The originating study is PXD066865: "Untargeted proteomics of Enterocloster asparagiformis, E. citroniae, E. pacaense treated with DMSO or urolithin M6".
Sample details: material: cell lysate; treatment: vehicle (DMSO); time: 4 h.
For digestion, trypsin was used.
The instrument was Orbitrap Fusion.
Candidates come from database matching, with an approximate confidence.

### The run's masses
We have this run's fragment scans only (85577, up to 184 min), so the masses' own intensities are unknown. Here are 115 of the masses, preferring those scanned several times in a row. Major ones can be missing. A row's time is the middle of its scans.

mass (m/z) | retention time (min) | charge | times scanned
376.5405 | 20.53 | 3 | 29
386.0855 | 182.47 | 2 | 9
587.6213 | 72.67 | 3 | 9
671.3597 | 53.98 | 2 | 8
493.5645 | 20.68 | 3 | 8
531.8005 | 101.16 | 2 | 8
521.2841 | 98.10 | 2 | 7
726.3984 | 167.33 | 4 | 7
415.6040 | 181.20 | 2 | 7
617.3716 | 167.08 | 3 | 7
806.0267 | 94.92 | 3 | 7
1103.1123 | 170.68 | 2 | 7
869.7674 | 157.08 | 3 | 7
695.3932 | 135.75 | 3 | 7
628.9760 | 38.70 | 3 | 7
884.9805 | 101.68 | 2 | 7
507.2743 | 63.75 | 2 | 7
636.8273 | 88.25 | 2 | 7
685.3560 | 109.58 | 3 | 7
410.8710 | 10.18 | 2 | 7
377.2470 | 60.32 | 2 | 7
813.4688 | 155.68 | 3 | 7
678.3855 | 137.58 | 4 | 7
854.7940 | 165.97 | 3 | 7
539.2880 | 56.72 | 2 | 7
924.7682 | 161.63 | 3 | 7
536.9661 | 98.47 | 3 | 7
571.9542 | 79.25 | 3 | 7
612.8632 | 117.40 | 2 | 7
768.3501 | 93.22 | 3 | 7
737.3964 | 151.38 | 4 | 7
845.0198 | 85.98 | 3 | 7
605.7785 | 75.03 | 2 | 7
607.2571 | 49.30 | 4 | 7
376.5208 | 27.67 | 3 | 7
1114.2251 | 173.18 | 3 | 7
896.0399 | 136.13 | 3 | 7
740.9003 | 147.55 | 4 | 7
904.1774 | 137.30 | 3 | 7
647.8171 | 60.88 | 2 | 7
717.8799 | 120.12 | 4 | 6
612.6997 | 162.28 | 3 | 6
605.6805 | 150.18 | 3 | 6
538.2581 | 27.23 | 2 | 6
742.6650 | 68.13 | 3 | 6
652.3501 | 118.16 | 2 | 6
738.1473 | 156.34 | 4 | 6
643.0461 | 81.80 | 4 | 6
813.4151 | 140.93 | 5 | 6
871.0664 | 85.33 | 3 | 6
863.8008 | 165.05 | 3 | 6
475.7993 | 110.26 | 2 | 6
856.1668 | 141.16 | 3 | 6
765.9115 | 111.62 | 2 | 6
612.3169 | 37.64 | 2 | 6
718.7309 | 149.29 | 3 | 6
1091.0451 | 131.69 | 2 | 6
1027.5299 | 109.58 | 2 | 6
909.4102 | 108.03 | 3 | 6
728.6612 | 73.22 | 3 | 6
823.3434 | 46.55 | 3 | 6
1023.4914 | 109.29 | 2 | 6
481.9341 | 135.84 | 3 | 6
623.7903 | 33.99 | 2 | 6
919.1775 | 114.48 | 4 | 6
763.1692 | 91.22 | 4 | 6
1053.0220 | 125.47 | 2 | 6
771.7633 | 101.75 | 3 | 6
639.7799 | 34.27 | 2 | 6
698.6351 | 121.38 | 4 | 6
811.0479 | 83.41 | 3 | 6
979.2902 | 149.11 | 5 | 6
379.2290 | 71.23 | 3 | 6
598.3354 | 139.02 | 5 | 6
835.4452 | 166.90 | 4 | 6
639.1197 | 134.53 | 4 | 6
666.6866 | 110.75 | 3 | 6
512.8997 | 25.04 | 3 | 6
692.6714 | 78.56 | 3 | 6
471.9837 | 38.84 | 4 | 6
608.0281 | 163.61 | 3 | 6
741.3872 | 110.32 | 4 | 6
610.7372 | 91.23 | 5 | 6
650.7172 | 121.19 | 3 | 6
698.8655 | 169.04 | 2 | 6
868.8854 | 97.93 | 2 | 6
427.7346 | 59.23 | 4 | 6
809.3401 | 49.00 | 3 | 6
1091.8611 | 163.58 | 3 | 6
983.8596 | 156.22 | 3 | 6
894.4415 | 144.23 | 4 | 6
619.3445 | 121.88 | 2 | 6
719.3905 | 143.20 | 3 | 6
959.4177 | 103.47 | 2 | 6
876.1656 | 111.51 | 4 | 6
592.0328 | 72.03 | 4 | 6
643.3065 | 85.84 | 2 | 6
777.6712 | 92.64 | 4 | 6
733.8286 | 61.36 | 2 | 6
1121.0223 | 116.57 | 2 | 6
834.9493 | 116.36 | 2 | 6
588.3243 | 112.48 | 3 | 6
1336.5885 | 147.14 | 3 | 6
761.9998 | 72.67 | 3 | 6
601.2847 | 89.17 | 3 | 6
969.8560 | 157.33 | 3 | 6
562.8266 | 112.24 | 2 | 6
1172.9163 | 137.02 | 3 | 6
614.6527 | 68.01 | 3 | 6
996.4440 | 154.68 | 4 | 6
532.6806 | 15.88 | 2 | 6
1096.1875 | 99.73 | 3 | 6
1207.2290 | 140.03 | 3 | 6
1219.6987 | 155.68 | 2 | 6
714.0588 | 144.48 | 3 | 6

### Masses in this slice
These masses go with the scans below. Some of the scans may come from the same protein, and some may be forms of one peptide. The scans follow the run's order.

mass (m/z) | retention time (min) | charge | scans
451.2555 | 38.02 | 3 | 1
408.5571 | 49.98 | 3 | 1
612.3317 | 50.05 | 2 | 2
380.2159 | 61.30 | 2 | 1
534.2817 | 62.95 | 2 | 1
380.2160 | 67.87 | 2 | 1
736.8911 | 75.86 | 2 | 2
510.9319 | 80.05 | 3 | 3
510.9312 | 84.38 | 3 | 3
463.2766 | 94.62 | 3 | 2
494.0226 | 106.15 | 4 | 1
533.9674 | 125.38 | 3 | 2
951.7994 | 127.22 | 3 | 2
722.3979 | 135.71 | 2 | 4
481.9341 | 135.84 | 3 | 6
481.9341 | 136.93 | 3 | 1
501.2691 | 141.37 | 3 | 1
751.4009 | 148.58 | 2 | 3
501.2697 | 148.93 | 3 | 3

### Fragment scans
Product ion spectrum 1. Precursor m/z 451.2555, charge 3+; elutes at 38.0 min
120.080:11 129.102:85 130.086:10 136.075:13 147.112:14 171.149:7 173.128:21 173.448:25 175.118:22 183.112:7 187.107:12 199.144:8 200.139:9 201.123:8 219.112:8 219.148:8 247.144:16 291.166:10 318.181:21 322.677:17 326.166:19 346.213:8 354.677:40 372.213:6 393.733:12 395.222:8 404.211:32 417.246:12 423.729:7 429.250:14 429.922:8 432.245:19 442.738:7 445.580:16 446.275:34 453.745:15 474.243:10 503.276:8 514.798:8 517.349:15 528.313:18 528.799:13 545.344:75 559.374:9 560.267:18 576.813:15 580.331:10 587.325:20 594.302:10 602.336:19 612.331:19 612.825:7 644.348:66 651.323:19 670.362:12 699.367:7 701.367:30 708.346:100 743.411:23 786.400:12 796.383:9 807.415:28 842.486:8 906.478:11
ID: KAFVVVGGGSM(+15.99)KR
Certainty: high, 99%
Matched peaks: 120.080 is immonium F | 171.149 is internal VV-CO | 175.118 is y1 | 183.112 is b2-NH3 | 199.144 is internal VV | 200.139 is b2 | 219.112 is internal AF | 219.148 is internal FV-CO | 247.144 is internal FV | 318.181 is internal AFV | 322.677 is y7-CH4SO++ | 326.166 is y6++ | 346.213 is internal FVV | 354.677 is y7++ | 372.213 is y8-CH4SO++ | 404.211 is y8++ | 417.246 is internal AFVV | 429.250 is b4-NH3 | 429.922 is p-CH4SO+++ | 445.580 is p-NH3+++ | 446.275 is b4 | 453.745 is y9++ | 503.276 is y10++ | 517.349 is a5 | 528.313 is b5-NH3 | 545.344 is b5 | 576.813 is y11++ | 580.331 is y12-CH4SO++ | 587.325 is y6-CH4SO | 594.302 is y5 | 612.331 is y12++ | 644.348 is y7-CH4SO | 651.323 is y6 | 708.346 is y7 | 743.411 is y8-CH4SO | 807.415 is y8 | 842.486 is y9-CH4SO | 906.478 is y9

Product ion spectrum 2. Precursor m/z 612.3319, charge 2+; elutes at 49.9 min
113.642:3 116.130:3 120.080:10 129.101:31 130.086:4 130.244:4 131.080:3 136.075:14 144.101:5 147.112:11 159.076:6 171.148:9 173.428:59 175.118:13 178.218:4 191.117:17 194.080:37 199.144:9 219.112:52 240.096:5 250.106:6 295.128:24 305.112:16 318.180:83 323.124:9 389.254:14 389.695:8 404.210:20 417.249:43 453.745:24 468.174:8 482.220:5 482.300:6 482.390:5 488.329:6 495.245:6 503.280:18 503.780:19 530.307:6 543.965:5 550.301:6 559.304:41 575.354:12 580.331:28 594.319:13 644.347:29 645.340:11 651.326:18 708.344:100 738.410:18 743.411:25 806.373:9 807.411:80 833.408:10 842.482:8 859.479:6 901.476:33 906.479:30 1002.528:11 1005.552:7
Compared with scan 1, this peptide measures about 128.10 Da lighter. Recurring here: scan 1's y1, y6, y7, y8, y8++, y9, y9++ and y10++. Shifted by that mass: that scan's b4 to 318.180 (b3 here), b5 to 417.249 (b4 here).
ID: AFVVVGGGSM(+15.99)KR
Certainty: high, 99%
Matched peaks: 120.080 is immonium F | 171.148 is internal VV-CO | 175.118 is y1 | 191.117 is a2 | 199.144 is internal VV | 219.112 is b2 | 318.180 is b3 | 389.254 is a4 | 404.210 is y8++ | 417.249 is b4 | 453.745 is y9++ | 503.280 is y10++ | 503.780 is y10++ M+1 | 530.307 is y5-CH4SO | 580.331 is p-CH4SO++ | 644.347 is y7-CH4SO | 651.326 is y6 | 708.344 is y7 | 743.411 is y8-CH4SO | 807.411 is y8 | 842.482 is y9-CH4SO | 906.479 is y9 | 1005.552 is y10

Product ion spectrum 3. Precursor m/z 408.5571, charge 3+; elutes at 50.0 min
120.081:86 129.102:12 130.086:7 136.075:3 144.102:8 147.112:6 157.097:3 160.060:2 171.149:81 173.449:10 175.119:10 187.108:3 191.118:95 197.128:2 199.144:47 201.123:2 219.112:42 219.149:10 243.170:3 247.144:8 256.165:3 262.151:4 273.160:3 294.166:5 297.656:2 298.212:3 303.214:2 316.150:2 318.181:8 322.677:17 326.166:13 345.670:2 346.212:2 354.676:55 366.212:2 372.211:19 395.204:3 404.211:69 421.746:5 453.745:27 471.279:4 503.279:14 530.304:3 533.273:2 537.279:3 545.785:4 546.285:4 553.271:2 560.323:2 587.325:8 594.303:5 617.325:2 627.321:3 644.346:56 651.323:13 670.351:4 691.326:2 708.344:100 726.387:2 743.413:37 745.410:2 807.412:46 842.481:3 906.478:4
Same neutral mass as scan 2, in a different charge state and at about the same time. Shared peaks include that scan's y1, y6, y7, y8, y8++, y9, y9++ and y10++.
ID: AFVVVGGGSM(+15.99)KR
Certainty: high, 99%
Matched peaks: 120.081 is immonium F | 129.102 is internal VG-CO | 157.097 is internal VG | 171.149 is internal VV-CO | 175.119 is y1 | 191.118 is a2 | 199.144 is internal VV | 219.112 is b2 | 219.149 is internal FV-CO | 247.144 is internal FV | 256.165 is internal VVG | 294.166 is y6-CH4SO++ | 297.656 is y5++ | 298.212 is internal VVV | 303.214 is y2 | 318.181 is b3 | 322.677 is y7-CH4SO++ | 326.166 is y6++ | 345.670 is y7-H2O++ | 346.212 is internal FVV | 354.676 is y7++ | 372.211 is y8-CH4SO++ | 395.204 is y8-H2O++ | 404.211 is y8++ | 421.746 is y9-CH4SO++ | 453.745 is y9++ | 471.279 is y10-CH4SO++ | 503.279 is y10++ | 530.304 is y5-CH4SO | 537.279 is y4 | 587.325 is y6-CH4SO | 594.303 is y5 | 644.346 is y7-CH4SO | 651.323 is y6 | 708.344 is y7 | 743.413 is y8-CH4SO | 807.412 is y8 | 842.481 is y9-CH4SO | 906.478 is y9

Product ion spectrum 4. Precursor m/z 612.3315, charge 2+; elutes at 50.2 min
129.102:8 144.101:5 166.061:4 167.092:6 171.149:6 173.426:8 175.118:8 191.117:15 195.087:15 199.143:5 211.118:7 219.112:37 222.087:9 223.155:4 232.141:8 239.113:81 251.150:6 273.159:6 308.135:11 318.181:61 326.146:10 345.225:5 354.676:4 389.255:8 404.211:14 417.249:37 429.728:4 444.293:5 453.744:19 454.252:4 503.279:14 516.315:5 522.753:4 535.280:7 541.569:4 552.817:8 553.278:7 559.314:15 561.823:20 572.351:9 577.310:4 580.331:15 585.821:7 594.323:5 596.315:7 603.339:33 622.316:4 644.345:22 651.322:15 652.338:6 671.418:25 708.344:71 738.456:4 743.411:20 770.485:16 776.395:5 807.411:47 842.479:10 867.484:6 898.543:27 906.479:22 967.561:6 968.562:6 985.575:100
Same precursor as scan 2 and at about the same time. Shared peaks include that scan's y1, y6, y7, y8, y8++, y9, y9++ and y10++.
ID: AFVVVGGGSM(+15.99)KR
Certainty: high, 99%
Matched peaks: 175.118 is y1 | 191.117 is a2 | 219.112 is b2 | 318.181 is b3 | 354.676 is y7++ | 389.255 is a4 | 404.211 is y8++ | 417.249 is b4 | 453.744 is y9++ | 503.279 is y10++ | 516.315 is b5 | 580.331 is p-CH4SO++ | 644.345 is y7-CH4SO | 651.322 is y6 | 708.344 is y7 | 743.411 is y8-CH4SO | 807.411 is y8 | 842.479 is y9-CH4SO | 906.479 is y9
Likely also present: THSQVVQVIGR, 2+, precursor 612.35. Ions: 232.141 is y2 | 239.113 is b2 | 326.146 is b3 | 345.225 is y3 | 444.293 is y4 | 572.351 is y5 | 652.338 is b6 | 671.418 is y6 | 770.485 is y7 | 898.543 is y8 | 985.575 is y9

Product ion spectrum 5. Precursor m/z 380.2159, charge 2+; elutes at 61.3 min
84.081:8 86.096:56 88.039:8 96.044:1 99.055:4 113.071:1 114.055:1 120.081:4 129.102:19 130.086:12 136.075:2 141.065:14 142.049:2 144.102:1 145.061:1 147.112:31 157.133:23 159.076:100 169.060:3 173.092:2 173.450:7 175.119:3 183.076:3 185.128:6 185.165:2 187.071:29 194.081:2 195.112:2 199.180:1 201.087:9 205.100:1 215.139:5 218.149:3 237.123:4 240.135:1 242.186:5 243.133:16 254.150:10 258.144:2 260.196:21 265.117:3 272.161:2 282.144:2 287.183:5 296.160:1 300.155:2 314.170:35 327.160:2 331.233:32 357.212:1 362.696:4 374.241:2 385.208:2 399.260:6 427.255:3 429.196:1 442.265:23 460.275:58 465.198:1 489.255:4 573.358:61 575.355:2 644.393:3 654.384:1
ID: DALEALK
Certainty: low, 50%
Not ruled out: DAIEALK [low, 50%]
The sequence fits with Ile and with Leu.
Matched peaks, taking the likeliest candidate: 84.081 is immonium K-NH3 | 86.096 is immonium L/I | 88.039 is a1 | 129.102 is y1-H2O | 130.086 is y1-NH3 | 147.112 is y1 | 157.133 is internal AL-CO | 159.076 is a2 | 169.060 is b2-H2O | 173.092 is internal EA-CO | 183.076 is internal EA-H2O | 185.128 is internal AL | 187.071 is b2 | 201.087 is internal EA | 215.139 is internal LE-CO | 242.186 is y2-H2O | 243.133 is internal LE | 260.196 is y2 | 272.161 is a3 | 282.144 is b3-H2O | 287.183 is y5++ | 296.160 is internal ALE-H2O | 300.155 is b3 | 314.170 is internal ALE | 331.233 is y3 | 385.208 is internal ALEA | 427.255 is internal LEAL | 429.196 is b4 | 442.265 is y4-H2O | 460.275 is y4 | 573.358 is y5 | 644.393 is y6

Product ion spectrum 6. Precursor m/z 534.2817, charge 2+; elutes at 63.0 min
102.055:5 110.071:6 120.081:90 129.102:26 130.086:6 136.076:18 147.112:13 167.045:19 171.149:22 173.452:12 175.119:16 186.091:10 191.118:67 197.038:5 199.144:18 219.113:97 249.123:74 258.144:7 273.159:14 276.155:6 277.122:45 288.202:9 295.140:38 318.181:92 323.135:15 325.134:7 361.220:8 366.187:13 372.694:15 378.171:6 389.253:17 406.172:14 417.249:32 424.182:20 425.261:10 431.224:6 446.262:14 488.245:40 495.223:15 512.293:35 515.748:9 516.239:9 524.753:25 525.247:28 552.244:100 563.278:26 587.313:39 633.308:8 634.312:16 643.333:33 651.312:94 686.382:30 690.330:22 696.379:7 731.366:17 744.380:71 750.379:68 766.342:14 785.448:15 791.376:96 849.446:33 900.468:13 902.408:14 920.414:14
Compared with scan 4, the neutral mass is about 156.10 Da lighter. Recurring here: that scan's b2, b3 and b4. Moved by the same mass: that scan's y6 to 495.223 (y5 here), y7 to 552.244 (y6 here), y8 to 651.312 (y7 here), y9 to 750.379 (y8 here).
ID: AFVVVGGGSM(+15.99)K
Certainty: high, 99%
Matched peaks: 120.081 is immonium F | 129.102 is y1-H2O | 130.086 is y1-NH3 | 147.112 is y1 | 171.149 is internal VV-CO | 191.118 is a2 | 199.144 is internal VV | 219.113 is b2 | 277.122 is y2-NH3 | 318.181 is b3 | 389.253 is a4 | 417.249 is b4 | 431.224 is y5-CH4SO | 488.245 is y6-CH4SO | 495.223 is y5 | 552.244 is y6 | 587.313 is y7-CH4SO | 651.312 is y7 | 686.382 is y8-CH4SO | 750.379 is y8 | 785.448 is y9-CH4SO | 849.446 is y9

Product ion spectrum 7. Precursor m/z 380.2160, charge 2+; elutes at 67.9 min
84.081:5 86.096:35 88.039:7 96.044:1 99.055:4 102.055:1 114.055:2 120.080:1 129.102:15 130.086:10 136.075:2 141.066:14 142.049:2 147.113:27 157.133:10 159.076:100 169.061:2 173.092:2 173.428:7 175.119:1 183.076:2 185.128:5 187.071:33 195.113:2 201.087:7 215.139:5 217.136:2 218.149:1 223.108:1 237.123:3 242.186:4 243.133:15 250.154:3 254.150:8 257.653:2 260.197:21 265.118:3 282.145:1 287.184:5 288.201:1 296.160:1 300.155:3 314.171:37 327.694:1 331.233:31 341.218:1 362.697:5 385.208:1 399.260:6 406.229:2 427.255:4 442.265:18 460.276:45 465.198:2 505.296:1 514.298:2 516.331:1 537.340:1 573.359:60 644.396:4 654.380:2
ID: DALEALK
Certainty: low, 50%
Not ruled out: DAIEALK [low, 50%]
The sequence fits with Ile and with Leu.
Matched peaks, taking the likeliest candidate: 84.081 is immonium K-NH3 | 86.096 is immonium L/I | 88.039 is a1 | 102.055 is immonium E | 129.102 is y1-H2O | 130.086 is y1-NH3 | 147.113 is y1 | 157.133 is internal AL-CO | 159.076 is a2 | 169.061 is b2-H2O | 173.092 is internal EA-CO | 183.076 is internal EA-H2O | 185.128 is internal AL | 187.071 is b2 | 201.087 is internal EA | 215.139 is internal LE-CO | 242.186 is y2-H2O | 243.133 is internal LE | 260.197 is y2 | 282.145 is b3-H2O | 287.184 is y5++ | 296.160 is internal ALE-H2O | 300.155 is b3 | 314.171 is internal ALE | 331.233 is y3 | 385.208 is internal ALEA | 427.255 is internal LEAL | 442.265 is y4-H2O | 460.276 is y4 | 573.359 is y5 | 644.396 is y6

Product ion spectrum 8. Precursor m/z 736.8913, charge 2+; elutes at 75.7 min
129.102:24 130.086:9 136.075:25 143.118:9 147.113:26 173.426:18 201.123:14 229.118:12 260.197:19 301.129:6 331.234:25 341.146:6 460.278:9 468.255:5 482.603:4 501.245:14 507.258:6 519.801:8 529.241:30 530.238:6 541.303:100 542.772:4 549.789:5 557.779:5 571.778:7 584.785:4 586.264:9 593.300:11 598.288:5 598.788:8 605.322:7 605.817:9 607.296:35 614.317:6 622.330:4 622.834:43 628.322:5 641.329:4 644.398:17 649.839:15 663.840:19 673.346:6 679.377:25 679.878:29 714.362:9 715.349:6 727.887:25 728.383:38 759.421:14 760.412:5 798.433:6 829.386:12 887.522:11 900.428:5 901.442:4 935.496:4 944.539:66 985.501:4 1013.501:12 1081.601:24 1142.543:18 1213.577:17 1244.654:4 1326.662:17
ID: DLYHGKDALEALK
Certainty: low, 50%
Not ruled out: DLYHGKDAIEALK [low, 50%]
The sequence fits with Ile and with Leu.
Matched peaks, taking the likeliest candidate: 129.102 is y1-H2O | 130.086 is y1-NH3 | 136.075 is immonium Y | 147.113 is y1 | 201.123 is a2 | 229.118 is b2 | 260.197 is y2 | 301.129 is internal YH | 331.234 is y3 | 460.278 is y4 | 501.245 is a4 | 507.258 is b9++ | 529.241 is b4 | 541.303 is y10++ | 571.778 is b10++ | 586.264 is b5 | 598.288 is b11-H2O++ | 598.788 is b11-NH3++ | 607.296 is b11++ | 614.317 is y11-NH3++ | 622.834 is y11++ | 644.398 is y6 | 663.840 is b12++ | 679.377 is y12++ | 679.878 is y12++ M+1 | 714.362 is b6 | 727.887 is p-H2O++ | 728.383 is p-NH3++ | 759.421 is y7 | 829.386 is b7 | 887.522 is y8 | 900.428 is b8 | 944.539 is y9 | 1013.501 is b9 | 1081.601 is y10 | 1142.543 is b10 | 1213.577 is b11 | 1244.654 is y11 | 1326.662 is b12

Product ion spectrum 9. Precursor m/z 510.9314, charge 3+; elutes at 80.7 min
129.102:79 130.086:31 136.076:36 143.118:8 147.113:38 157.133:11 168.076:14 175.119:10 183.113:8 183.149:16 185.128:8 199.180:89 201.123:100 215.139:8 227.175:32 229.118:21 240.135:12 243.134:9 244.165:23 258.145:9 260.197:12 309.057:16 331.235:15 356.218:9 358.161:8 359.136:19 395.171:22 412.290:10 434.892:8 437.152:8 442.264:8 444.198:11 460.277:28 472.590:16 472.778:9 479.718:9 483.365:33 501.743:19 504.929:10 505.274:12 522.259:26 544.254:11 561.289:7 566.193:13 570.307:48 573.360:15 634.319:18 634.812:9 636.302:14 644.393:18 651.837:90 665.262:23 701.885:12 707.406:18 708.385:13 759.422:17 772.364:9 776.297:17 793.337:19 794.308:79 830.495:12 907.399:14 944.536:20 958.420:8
ID: no reliable match

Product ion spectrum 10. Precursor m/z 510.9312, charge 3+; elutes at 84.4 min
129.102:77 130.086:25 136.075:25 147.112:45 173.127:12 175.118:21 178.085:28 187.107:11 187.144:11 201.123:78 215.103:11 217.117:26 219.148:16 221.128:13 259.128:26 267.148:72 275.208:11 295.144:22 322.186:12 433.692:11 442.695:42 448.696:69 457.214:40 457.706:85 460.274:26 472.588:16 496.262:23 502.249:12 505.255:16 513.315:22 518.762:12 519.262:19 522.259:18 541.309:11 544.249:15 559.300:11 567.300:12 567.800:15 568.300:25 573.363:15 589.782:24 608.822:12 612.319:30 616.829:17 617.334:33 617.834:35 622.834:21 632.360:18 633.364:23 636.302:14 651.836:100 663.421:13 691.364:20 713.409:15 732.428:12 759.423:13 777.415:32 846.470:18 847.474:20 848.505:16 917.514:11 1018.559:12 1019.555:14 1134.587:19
ID: DLYHGK(+58.01)DALEALK
Certainty: very low, 30%
Not ruled out: DLYHGK(+58.01)DAIEALK [very low, 30%]; another sequence or form [low, 40%]
The sequence fits with Ile and with Leu.
Matched peaks, taking the likeliest candidate: 129.102 is y1-H2O | 130.086 is y1-NH3 | 136.075 is immonium Y | 147.112 is y1 | 201.123 is a2 | 460.274 is y4 | 472.588 is y12+++ | 505.255 is p-NH3+++ | 544.249 is internal YHGK(+58.01) | 573.363 is y5 | 636.302 is b11++ | 651.836 is y11++ | 759.423 is y7

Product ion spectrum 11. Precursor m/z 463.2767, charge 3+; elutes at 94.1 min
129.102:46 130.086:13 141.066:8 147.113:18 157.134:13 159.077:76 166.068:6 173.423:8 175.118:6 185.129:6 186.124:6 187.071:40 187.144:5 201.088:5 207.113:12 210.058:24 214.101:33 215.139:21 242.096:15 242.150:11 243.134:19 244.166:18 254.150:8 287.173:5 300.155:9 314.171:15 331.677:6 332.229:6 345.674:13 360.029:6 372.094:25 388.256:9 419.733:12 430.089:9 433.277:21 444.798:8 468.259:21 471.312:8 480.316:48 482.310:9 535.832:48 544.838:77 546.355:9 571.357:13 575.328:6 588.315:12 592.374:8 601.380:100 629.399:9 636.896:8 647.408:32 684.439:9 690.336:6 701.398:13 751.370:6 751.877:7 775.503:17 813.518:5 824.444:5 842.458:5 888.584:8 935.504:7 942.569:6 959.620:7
ID: DALEALKTLTGKK
Certainty: low, 50%
Not ruled out: DAIEALKTLTGKK [low, 50%]
The sequence fits with Ile and with Leu.
Matched peaks, taking the likeliest candidate: 129.102 is y1-H2O | 130.086 is y1-NH3 | 147.113 is y1 | 157.134 is internal AL-CO | 159.077 is a2 | 185.129 is internal AL | 186.124 is internal GK | 187.071 is b2 | 187.144 is internal TL-CO | 201.088 is internal EA | 215.139 is internal TL | 243.134 is internal LE | 287.173 is internal TGK | 300.155 is b3 | 314.171 is internal ALE | 332.229 is y3 | 388.256 is y7++ | 433.277 is y4 | 444.798 is y8++ | 471.312 is y9-H2O++ | 480.316 is y9++ | 535.832 is y10-H2O++ | 544.838 is y10++ | 546.355 is y5 | 592.374 is y11-H2O++ | 601.380 is y11++ | 629.399 is y6-H2O | 636.896 is y12++ | 647.408 is y6 | 775.503 is y7 | 824.444 is b8-H2O | 842.458 is b8 | 888.584 is y8 | 959.620 is y9

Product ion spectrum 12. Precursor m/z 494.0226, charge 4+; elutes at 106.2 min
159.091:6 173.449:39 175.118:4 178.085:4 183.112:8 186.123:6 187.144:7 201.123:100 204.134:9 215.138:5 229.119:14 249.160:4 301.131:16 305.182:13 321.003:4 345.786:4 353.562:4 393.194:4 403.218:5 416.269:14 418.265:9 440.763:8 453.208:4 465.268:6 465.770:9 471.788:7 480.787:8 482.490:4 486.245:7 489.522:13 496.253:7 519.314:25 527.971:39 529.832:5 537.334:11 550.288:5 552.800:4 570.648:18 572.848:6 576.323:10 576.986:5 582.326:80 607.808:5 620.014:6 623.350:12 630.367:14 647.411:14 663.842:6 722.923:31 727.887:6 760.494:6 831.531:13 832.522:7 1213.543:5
ID: DLYHGKDALEALKTLTGK
Certainty: low, 50%
Not ruled out: DLYHGKDAIEALKTLTGK [low, 50%]
The sequence fits with Ile and with Leu.
Matched peaks, taking the likeliest candidate: 186.123 is y2-H2O | 187.144 is internal TL-CO | 201.123 is a2 | 204.134 is y2 | 215.138 is internal TL | 229.119 is b2 | 301.131 is internal YH | 305.182 is y3 | 416.269 is y8++ | 418.265 is y4 | 465.268 is y17++++ | 471.788 is y9-H2O++ | 480.787 is y9++ | 486.245 is internal YHGK | 489.522 is p-H2O++++ | 519.314 is y5 | 527.971 is y15+++ | 537.334 is y10++ | 572.848 is y11++ | 582.326 is y16+++ | 620.014 is y17+++ | 630.367 is y12++ | 647.411 is y6 | 663.842 is b12++ | 722.923 is y14++ | 727.887 is b13++ | 760.494 is y7 | 831.531 is y8

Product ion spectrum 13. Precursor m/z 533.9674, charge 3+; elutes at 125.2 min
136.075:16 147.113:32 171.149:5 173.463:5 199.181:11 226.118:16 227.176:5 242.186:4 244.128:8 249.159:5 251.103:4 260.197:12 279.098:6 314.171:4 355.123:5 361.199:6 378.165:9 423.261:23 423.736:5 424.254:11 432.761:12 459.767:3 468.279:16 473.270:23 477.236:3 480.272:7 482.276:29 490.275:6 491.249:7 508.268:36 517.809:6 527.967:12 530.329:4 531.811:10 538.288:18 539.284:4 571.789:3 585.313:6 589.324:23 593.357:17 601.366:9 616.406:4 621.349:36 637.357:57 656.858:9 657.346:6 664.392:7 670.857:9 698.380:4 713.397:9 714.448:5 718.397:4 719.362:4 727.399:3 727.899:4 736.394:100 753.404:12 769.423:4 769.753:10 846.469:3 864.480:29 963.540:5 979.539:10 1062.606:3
ID: RFGFLDKVVDYLK
Certainty: high, 99%
Matched peaks: 136.075 is immonium Y | 147.113 is y1 | 242.186 is y2-H2O | 244.128 is internal DK | 251.103 is internal DY-CO | 260.197 is y2 | 279.098 is internal DY | 314.171 is internal VVD | 361.199 is b3 | 378.165 is internal VDY | 423.261 is y3 | 423.736 is b7-H2O++ | 424.254 is y7-NH3++ | 432.761 is y7++ | 473.270 is b8-H2O++ | 477.236 is internal VVDY | 480.272 is a4 | 482.276 is b8++ | 490.275 is y8++ | 491.249 is b4-NH3 | 508.268 is b4 | 527.967 is p-H2O+++ | 531.811 is b9++ | 538.288 is y4 | 589.324 is b10++ | 593.357 is a5 | 621.349 is b5 | 637.357 is y5 | 670.857 is b11++ | 713.397 is y12-H2O++ | 718.397 is b12-H2O++ | 719.362 is b6-NH3 | 727.399 is b12++ | 727.899 is b12++ M+1 | 846.469 is b7-H2O | 864.480 is b7 | 963.540 is b8 | 979.539 is y8 | 1062.606 is b9

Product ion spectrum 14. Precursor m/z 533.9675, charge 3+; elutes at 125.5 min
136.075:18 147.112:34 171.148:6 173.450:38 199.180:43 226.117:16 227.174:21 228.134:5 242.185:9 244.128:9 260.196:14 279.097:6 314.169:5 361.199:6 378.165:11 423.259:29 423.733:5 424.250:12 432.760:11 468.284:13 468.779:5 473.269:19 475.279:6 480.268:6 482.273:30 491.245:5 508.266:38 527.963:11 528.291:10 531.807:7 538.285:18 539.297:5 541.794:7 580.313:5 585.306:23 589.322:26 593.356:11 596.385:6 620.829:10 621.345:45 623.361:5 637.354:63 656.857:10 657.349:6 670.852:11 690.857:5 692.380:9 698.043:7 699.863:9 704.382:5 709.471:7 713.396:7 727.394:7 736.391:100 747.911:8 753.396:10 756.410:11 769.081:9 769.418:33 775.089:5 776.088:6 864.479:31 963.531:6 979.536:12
The same precursor as scan 13 and at about the same time. Shared peaks include scan 13's b12++, y1, y2, y3, y4, y5, y7++ and y8.
ID: RFGFLDKVVDYLK
Certainty: high, 99%
Matched peaks: 136.075 is immonium Y | 147.112 is y1 | 242.185 is y2-H2O | 244.128 is internal DK | 260.196 is y2 | 279.097 is internal DY | 314.169 is internal VVD | 361.199 is b3 | 378.165 is internal VDY | 423.259 is y3 | 423.733 is b7-H2O++ | 424.250 is y7-NH3++ | 432.760 is y7++ | 473.269 is b8-H2O++ | 480.268 is a4 | 482.273 is b8++ | 491.245 is b4-NH3 | 508.266 is b4 | 527.963 is p-H2O+++ | 528.291 is p-NH3+++ | 531.807 is b9++ | 538.285 is y4 | 580.313 is b10-H2O++ | 589.322 is b10++ | 593.356 is a5 | 621.345 is b5 | 637.354 is y5 | 670.852 is b11++ | 713.396 is y12-H2O++ | 727.394 is b12++ | 864.479 is b7 | 963.531 is b8 | 979.536 is y8

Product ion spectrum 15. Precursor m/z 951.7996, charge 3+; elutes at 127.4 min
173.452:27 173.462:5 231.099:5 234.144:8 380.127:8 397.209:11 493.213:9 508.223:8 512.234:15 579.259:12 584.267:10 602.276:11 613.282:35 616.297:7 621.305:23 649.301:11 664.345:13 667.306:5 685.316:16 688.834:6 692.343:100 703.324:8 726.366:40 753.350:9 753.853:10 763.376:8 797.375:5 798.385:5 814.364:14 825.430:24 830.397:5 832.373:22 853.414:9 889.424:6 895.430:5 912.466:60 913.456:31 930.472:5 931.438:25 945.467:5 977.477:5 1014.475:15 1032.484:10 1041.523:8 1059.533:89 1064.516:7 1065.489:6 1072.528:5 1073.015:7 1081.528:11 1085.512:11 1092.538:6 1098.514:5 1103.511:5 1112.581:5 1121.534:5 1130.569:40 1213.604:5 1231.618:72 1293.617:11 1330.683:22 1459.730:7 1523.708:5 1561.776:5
ID: AKFC[+58.0055]AIPSTSGTATEVTAFSVITDYSK
Certainty: fairly high, 90%
Matched peaks: 231.099 is internal TE | 234.144 is y2 | 380.127 is internal FC[+58.0055]A | 397.209 is y3 | 493.213 is internal FC[+58.0055]AI | 508.223 is b4 | 512.234 is y4 | 579.259 is b5 | 613.282 is y5 | 664.345 is a6 | 688.834 is b14-H2O++ | 692.343 is b6 | 726.366 is y6 | 753.350 is b15-H2O++ | 753.853 is b15-H2O++ M+1 | 825.430 is y7 | 853.414 is b17-H2O++ | 889.424 is b18-NH3++ | 912.466 is y8 | 977.477 is b9 | 1041.523 is y9-H2O | 1059.533 is y9 | 1064.516 is b10 | 1072.528 is y21-H2O++ | 1073.015 is y21-NH3++ | 1081.528 is y21++ | 1103.511 is b11-H2O | 1121.534 is b11 | 1130.569 is y10 | 1213.604 is y11-H2O | 1231.618 is y11 | 1293.617 is b13 | 1330.683 is y12 | 1459.730 is y13 | 1523.708 is b15

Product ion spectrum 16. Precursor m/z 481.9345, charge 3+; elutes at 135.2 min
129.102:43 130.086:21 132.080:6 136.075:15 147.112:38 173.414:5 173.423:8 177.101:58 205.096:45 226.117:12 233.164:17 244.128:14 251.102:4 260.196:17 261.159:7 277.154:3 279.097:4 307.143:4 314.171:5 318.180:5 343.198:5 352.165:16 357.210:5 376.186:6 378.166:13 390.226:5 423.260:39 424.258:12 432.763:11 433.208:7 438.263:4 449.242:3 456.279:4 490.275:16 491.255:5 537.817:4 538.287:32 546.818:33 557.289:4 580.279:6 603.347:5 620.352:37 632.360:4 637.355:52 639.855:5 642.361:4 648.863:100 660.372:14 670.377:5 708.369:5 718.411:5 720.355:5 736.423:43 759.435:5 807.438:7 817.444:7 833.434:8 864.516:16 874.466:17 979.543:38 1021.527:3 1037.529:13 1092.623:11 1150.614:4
Relative to scan 13, this peptide measures about 156.10 Da lighter. The peaks in common include scan 13's y1, y2, y3, y4, y5, y7++, y8 and y8++. Shifted by that mass: that scan's b3 to 205.096 (b2 here), b4 to 352.165 (b3 here), b7 to 708.369 (b6 here), b8 to 807.438 (b7 here).
ID: FGFLDKVVDYLK
Certainty: high, 99%
Matched peaks: 129.102 is y1-H2O | 130.086 is y1-NH3 | 136.075 is immonium Y | 147.112 is y1 | 177.101 is a2 | 205.096 is b2 | 233.164 is internal FL-CO | 244.128 is internal DK | 251.102 is internal DY-CO | 260.196 is y2 | 261.159 is internal FL | 277.154 is internal YL | 279.097 is internal DY | 314.171 is internal VVD | 318.180 is internal GFL | 343.198 is internal DKV | 352.165 is b3 | 357.210 is internal LDK | 376.186 is internal FLD | 378.166 is internal VDY | 423.260 is y3 | 432.763 is y7++ | 433.208 is internal GFLD | 456.279 is internal LDKV | 490.275 is y8++ | 537.817 is y9-H2O++ | 538.287 is y4 | 546.818 is y9++ | 580.279 is b5 | 620.352 is y10++ | 637.355 is y5 | 639.855 is y11-H2O++ | 648.863 is y11++ | 708.369 is b6 | 718.411 is y6-H2O | 736.423 is y6 | 807.438 is b7 | 864.516 is y7 | 979.543 is y8 | 1021.527 is b9 | 1092.623 is y9

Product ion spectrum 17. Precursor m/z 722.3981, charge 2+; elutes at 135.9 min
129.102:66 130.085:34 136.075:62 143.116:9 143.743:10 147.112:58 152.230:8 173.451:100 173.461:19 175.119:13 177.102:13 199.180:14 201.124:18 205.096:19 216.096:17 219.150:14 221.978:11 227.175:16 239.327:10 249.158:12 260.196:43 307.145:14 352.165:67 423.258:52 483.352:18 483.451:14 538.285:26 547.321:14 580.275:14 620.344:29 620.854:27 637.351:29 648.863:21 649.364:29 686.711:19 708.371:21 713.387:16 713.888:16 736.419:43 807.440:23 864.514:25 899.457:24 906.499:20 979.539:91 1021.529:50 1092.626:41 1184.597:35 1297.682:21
Same neutral mass as scan 16, in a different charge state. The peaks in common include that scan's y4, y5, y6, y7, y8, y9, y10++ and y11++.
ID: FGFLDKVVDYLK
Certainty: high, 99%
Matched peaks: 129.102 is y1-H2O | 130.085 is y1-NH3 | 136.075 is immonium Y | 147.112 is y1 | 177.102 is a2 | 205.096 is b2 | 260.196 is y2 | 352.165 is b3 | 423.258 is y3 | 538.285 is y4 | 580.275 is b5 | 620.344 is y10++ | 637.351 is y5 | 648.863 is y11++ | 649.364 is y11++ M+1 | 708.371 is b6 | 713.387 is p-H2O++ | 713.888 is p-NH3++ | 736.419 is y6 | 807.440 is b7 | 864.514 is y7 | 906.499 is b8 | 979.539 is y8 | 1021.529 is b9 | 1092.626 is y9 | 1184.597 is b10 | 1297.682 is b11

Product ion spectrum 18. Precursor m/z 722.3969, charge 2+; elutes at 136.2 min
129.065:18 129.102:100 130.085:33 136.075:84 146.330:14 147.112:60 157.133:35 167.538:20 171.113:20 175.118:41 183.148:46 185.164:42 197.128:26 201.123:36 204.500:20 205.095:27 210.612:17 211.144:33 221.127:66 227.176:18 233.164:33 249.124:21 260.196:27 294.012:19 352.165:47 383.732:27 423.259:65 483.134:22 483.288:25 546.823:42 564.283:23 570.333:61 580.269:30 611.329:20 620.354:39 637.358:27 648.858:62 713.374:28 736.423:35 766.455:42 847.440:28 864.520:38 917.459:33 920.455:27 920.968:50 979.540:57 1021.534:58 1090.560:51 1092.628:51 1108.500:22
Same precursor as scan 17 and at about the same time. The peaks in common include scan 17's y3, y5, y6, y7, y8, y9, y10++ and y11++.
ID: FGFLDKVVDYLK
Certainty: high, 99%
Matched peaks: 129.102 is y1-H2O | 130.085 is y1-NH3 | 136.075 is immonium Y | 147.112 is y1 | 205.095 is b2 | 260.196 is y2 | 352.165 is b3 | 423.259 is y3 | 546.823 is y9++ | 580.269 is b5 | 620.354 is y10++ | 637.358 is y5 | 648.858 is y11++ | 736.423 is y6 | 864.520 is y7 | 979.540 is y8 | 1021.534 is b9 | 1092.628 is y9

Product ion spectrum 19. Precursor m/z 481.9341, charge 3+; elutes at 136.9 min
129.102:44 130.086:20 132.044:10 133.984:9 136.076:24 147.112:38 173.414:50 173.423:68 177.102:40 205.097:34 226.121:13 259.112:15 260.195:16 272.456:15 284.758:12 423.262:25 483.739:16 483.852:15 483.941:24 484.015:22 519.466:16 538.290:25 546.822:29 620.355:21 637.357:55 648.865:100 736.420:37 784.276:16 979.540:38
Same neutral mass as scan 17, in a different charge state. The peaks in common include that scan's y2, y3, y4, y5, y6, y8, y10++ and y11++.
ID: FGFLDKVVDYLK
Certainty: high, 99%
Matched peaks: 129.102 is y1-H2O | 130.086 is y1-NH3 | 136.076 is immonium Y | 147.112 is y1 | 177.102 is a2 | 205.097 is b2 | 260.195 is y2 | 423.262 is y3 | 538.290 is y4 | 546.822 is y9++ | 620.355 is y10++ | 637.357 is y5 | 648.865 is y11++ | 736.420 is y6 | 979.540 is y8

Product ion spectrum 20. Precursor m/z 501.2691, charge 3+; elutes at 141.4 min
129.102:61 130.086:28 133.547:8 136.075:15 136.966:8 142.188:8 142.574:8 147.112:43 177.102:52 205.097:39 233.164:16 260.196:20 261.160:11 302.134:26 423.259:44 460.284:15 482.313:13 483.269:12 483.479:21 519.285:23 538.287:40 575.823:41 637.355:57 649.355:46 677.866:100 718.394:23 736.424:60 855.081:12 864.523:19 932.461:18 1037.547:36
Compared with scan 16, the neutral mass is about 58.00 Da heavier. Recurring here: scan 16's b2, y1, y2, y3, y4, y5 and y6. Shifted by that mass, divided by the ion's charge: that scan's y8 to 1037.547, y8++ to 519.285, y9++ to 575.823, y10++ to 649.355, y11++ to 677.866.
ID: FGFLDK(+58.01)VVDYLK
Certainty: medium, 65%
Not ruled out: another sequence or form [very low, 35%]
Matched peaks: 129.102 is y1-H2O | 130.086 is y1-NH3 | 136.075 is immonium Y | 147.112 is y1 | 177.102 is a2 | 205.097 is b2 | 233.164 is internal FL-CO | 260.196 is y2 | 261.160 is internal FL | 302.134 is internal DK(+58.01) | 423.259 is y3 | 519.285 is y8++ | 538.287 is y4 | 575.823 is y9++ | 637.355 is y5 | 649.355 is y10++ | 677.866 is y11++ | 736.424 is y6 | 1037.547 is y8

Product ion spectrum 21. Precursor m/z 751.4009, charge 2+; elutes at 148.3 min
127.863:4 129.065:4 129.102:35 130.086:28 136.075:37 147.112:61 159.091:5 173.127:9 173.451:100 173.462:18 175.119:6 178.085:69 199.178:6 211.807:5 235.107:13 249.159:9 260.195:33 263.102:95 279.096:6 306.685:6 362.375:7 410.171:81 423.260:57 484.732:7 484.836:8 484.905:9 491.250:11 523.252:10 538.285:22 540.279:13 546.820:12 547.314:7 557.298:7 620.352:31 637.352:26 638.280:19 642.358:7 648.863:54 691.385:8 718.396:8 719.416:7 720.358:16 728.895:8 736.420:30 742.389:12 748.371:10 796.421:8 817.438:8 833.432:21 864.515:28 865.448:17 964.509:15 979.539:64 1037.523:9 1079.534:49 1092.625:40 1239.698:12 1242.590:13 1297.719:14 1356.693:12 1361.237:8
ID: no confident match

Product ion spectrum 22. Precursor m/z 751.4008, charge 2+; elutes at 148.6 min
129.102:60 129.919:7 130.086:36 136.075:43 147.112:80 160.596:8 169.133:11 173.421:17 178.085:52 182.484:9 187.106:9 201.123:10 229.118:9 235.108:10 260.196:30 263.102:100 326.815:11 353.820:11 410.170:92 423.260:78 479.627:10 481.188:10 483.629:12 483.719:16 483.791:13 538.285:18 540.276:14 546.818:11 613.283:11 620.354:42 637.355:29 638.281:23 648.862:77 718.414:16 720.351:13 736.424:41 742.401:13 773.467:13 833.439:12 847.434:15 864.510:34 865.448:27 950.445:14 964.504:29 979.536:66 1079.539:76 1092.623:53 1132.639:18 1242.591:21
ID: no peptide assigned

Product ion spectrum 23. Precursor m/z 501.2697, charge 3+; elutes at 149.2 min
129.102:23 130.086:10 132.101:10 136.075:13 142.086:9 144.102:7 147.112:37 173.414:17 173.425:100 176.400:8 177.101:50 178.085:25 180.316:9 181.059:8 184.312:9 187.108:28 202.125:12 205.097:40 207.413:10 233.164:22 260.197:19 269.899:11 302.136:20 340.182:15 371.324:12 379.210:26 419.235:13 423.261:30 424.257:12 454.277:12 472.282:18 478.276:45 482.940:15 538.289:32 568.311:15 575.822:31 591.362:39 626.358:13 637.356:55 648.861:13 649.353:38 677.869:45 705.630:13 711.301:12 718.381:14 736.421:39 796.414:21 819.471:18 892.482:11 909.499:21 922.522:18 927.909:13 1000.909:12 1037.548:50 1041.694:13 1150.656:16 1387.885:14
Relative to scan 16, this peptide measures about 58.01 Da heavier. Shared peaks include scan 16's b2, y1, y2, y3, y4, y5 and y6. Shifted by that mass, divided by the ion's charge: scan 16's y7 to 922.522, y8 to 1037.548, y9++ to 575.822, y10++ to 649.353, y11++ to 677.869.
ID: FGFLDK(+58.01)VVDYLK
Certainty: medium, 75%
Not ruled out: another sequence or form [very low, 25%]
Matched peaks: 129.102 is y1-H2O | 130.086 is y1-NH3 | 136.075 is immonium Y | 147.112 is y1 | 177.101 is a2 | 205.097 is b2 | 260.197 is y2 | 302.136 is internal DK(+58.01) | 423.261 is y3 | 538.289 is y4 | 575.822 is y9++ | 637.356 is y5 | 649.353 is y10++ | 677.869 is y11++ | 736.421 is y6 | 922.522 is y7 | 1037.548 is y8 | 1150.656 is y9

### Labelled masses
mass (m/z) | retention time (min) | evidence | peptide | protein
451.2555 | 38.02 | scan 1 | KAFVVVGGGSM(+15.99)KR | Iron-containing alcohol dehydrogenase (A0ABV1D474)
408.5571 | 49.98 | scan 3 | AFVVVGGGSM(+15.99)KR | Iron-containing alcohol dehydrogenase (A0ABV1D474)
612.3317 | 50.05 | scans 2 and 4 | AFVVVGGGSM(+15.99)KR | Iron-containing alcohol dehydrogenase (A0ABV1D474)
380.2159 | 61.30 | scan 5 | DALEALK (I or L uncertain) | Iron-containing alcohol dehydrogenase (A0ABV1D474)
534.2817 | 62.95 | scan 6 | AFVVVGGGSM(+15.99)K | Iron-containing alcohol dehydrogenase (A0ABV1D474)
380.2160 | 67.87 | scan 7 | DALEALK (I or L uncertain) | Iron-containing alcohol dehydrogenase (A0ABV1D474)
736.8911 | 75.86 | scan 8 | DLYHGKDALEALK (I or L uncertain) | Iron-containing alcohol dehydrogenase (A0ABV1D474)
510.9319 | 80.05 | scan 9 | not assigned | -
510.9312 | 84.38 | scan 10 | DLYHGK(+58.01)DALEALK (only a guess) | Iron-containing alcohol dehydrogenase (A0ABV1D474), if the peptide is right
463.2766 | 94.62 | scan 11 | DALEALKTLTGKK (I or L uncertain) | Iron-containing alcohol dehydrogenase (A0ABV1D474)
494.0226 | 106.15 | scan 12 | DLYHGKDALEALKTLTGK (I or L uncertain) | Iron-containing alcohol dehydrogenase (A0ABV1D474)
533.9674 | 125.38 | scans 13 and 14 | RFGFLDKVVDYLK | Iron-containing alcohol dehydrogenase (A0ABV1D474)
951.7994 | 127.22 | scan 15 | AKFC[+58.0055]AIPSTSGTATEVTAFSVITDYSK | Iron-containing alcohol dehydrogenase (A0ABV1D474)
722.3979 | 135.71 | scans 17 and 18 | FGFLDKVVDYLK | Iron-containing alcohol dehydrogenase (A0ABV1D474)
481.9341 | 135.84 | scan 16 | FGFLDKVVDYLK | Iron-containing alcohol dehydrogenase (A0ABV1D474)
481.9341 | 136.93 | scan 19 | FGFLDKVVDYLK | Iron-containing alcohol dehydrogenase (A0ABV1D474)
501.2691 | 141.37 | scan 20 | FGFLDK(+58.01)VVDYLK (uncertain) | Iron-containing alcohol dehydrogenase (A0ABV1D474), if the peptide is right
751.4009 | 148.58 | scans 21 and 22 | not assigned | -
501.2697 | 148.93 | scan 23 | FGFLDK(+58.01)VVDYLK (uncertain) | Iron-containing alcohol dehydrogenase (A0ABV1D474), if the peptide is right

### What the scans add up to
- Scans 1, 2, 3, 4, 5, 6, 7, 8, 11, 12, 13, 14, 15, 16, 17, 18 and 19: 10 peptides of Iron-containing alcohol dehydrogenase (WMQ36_09375, A0ABV1D474, Enterocloster hominis). These scans cover residues 8-50 and 128-154 of its 395 residues. Scans 10, 20 and 23 may belong here too.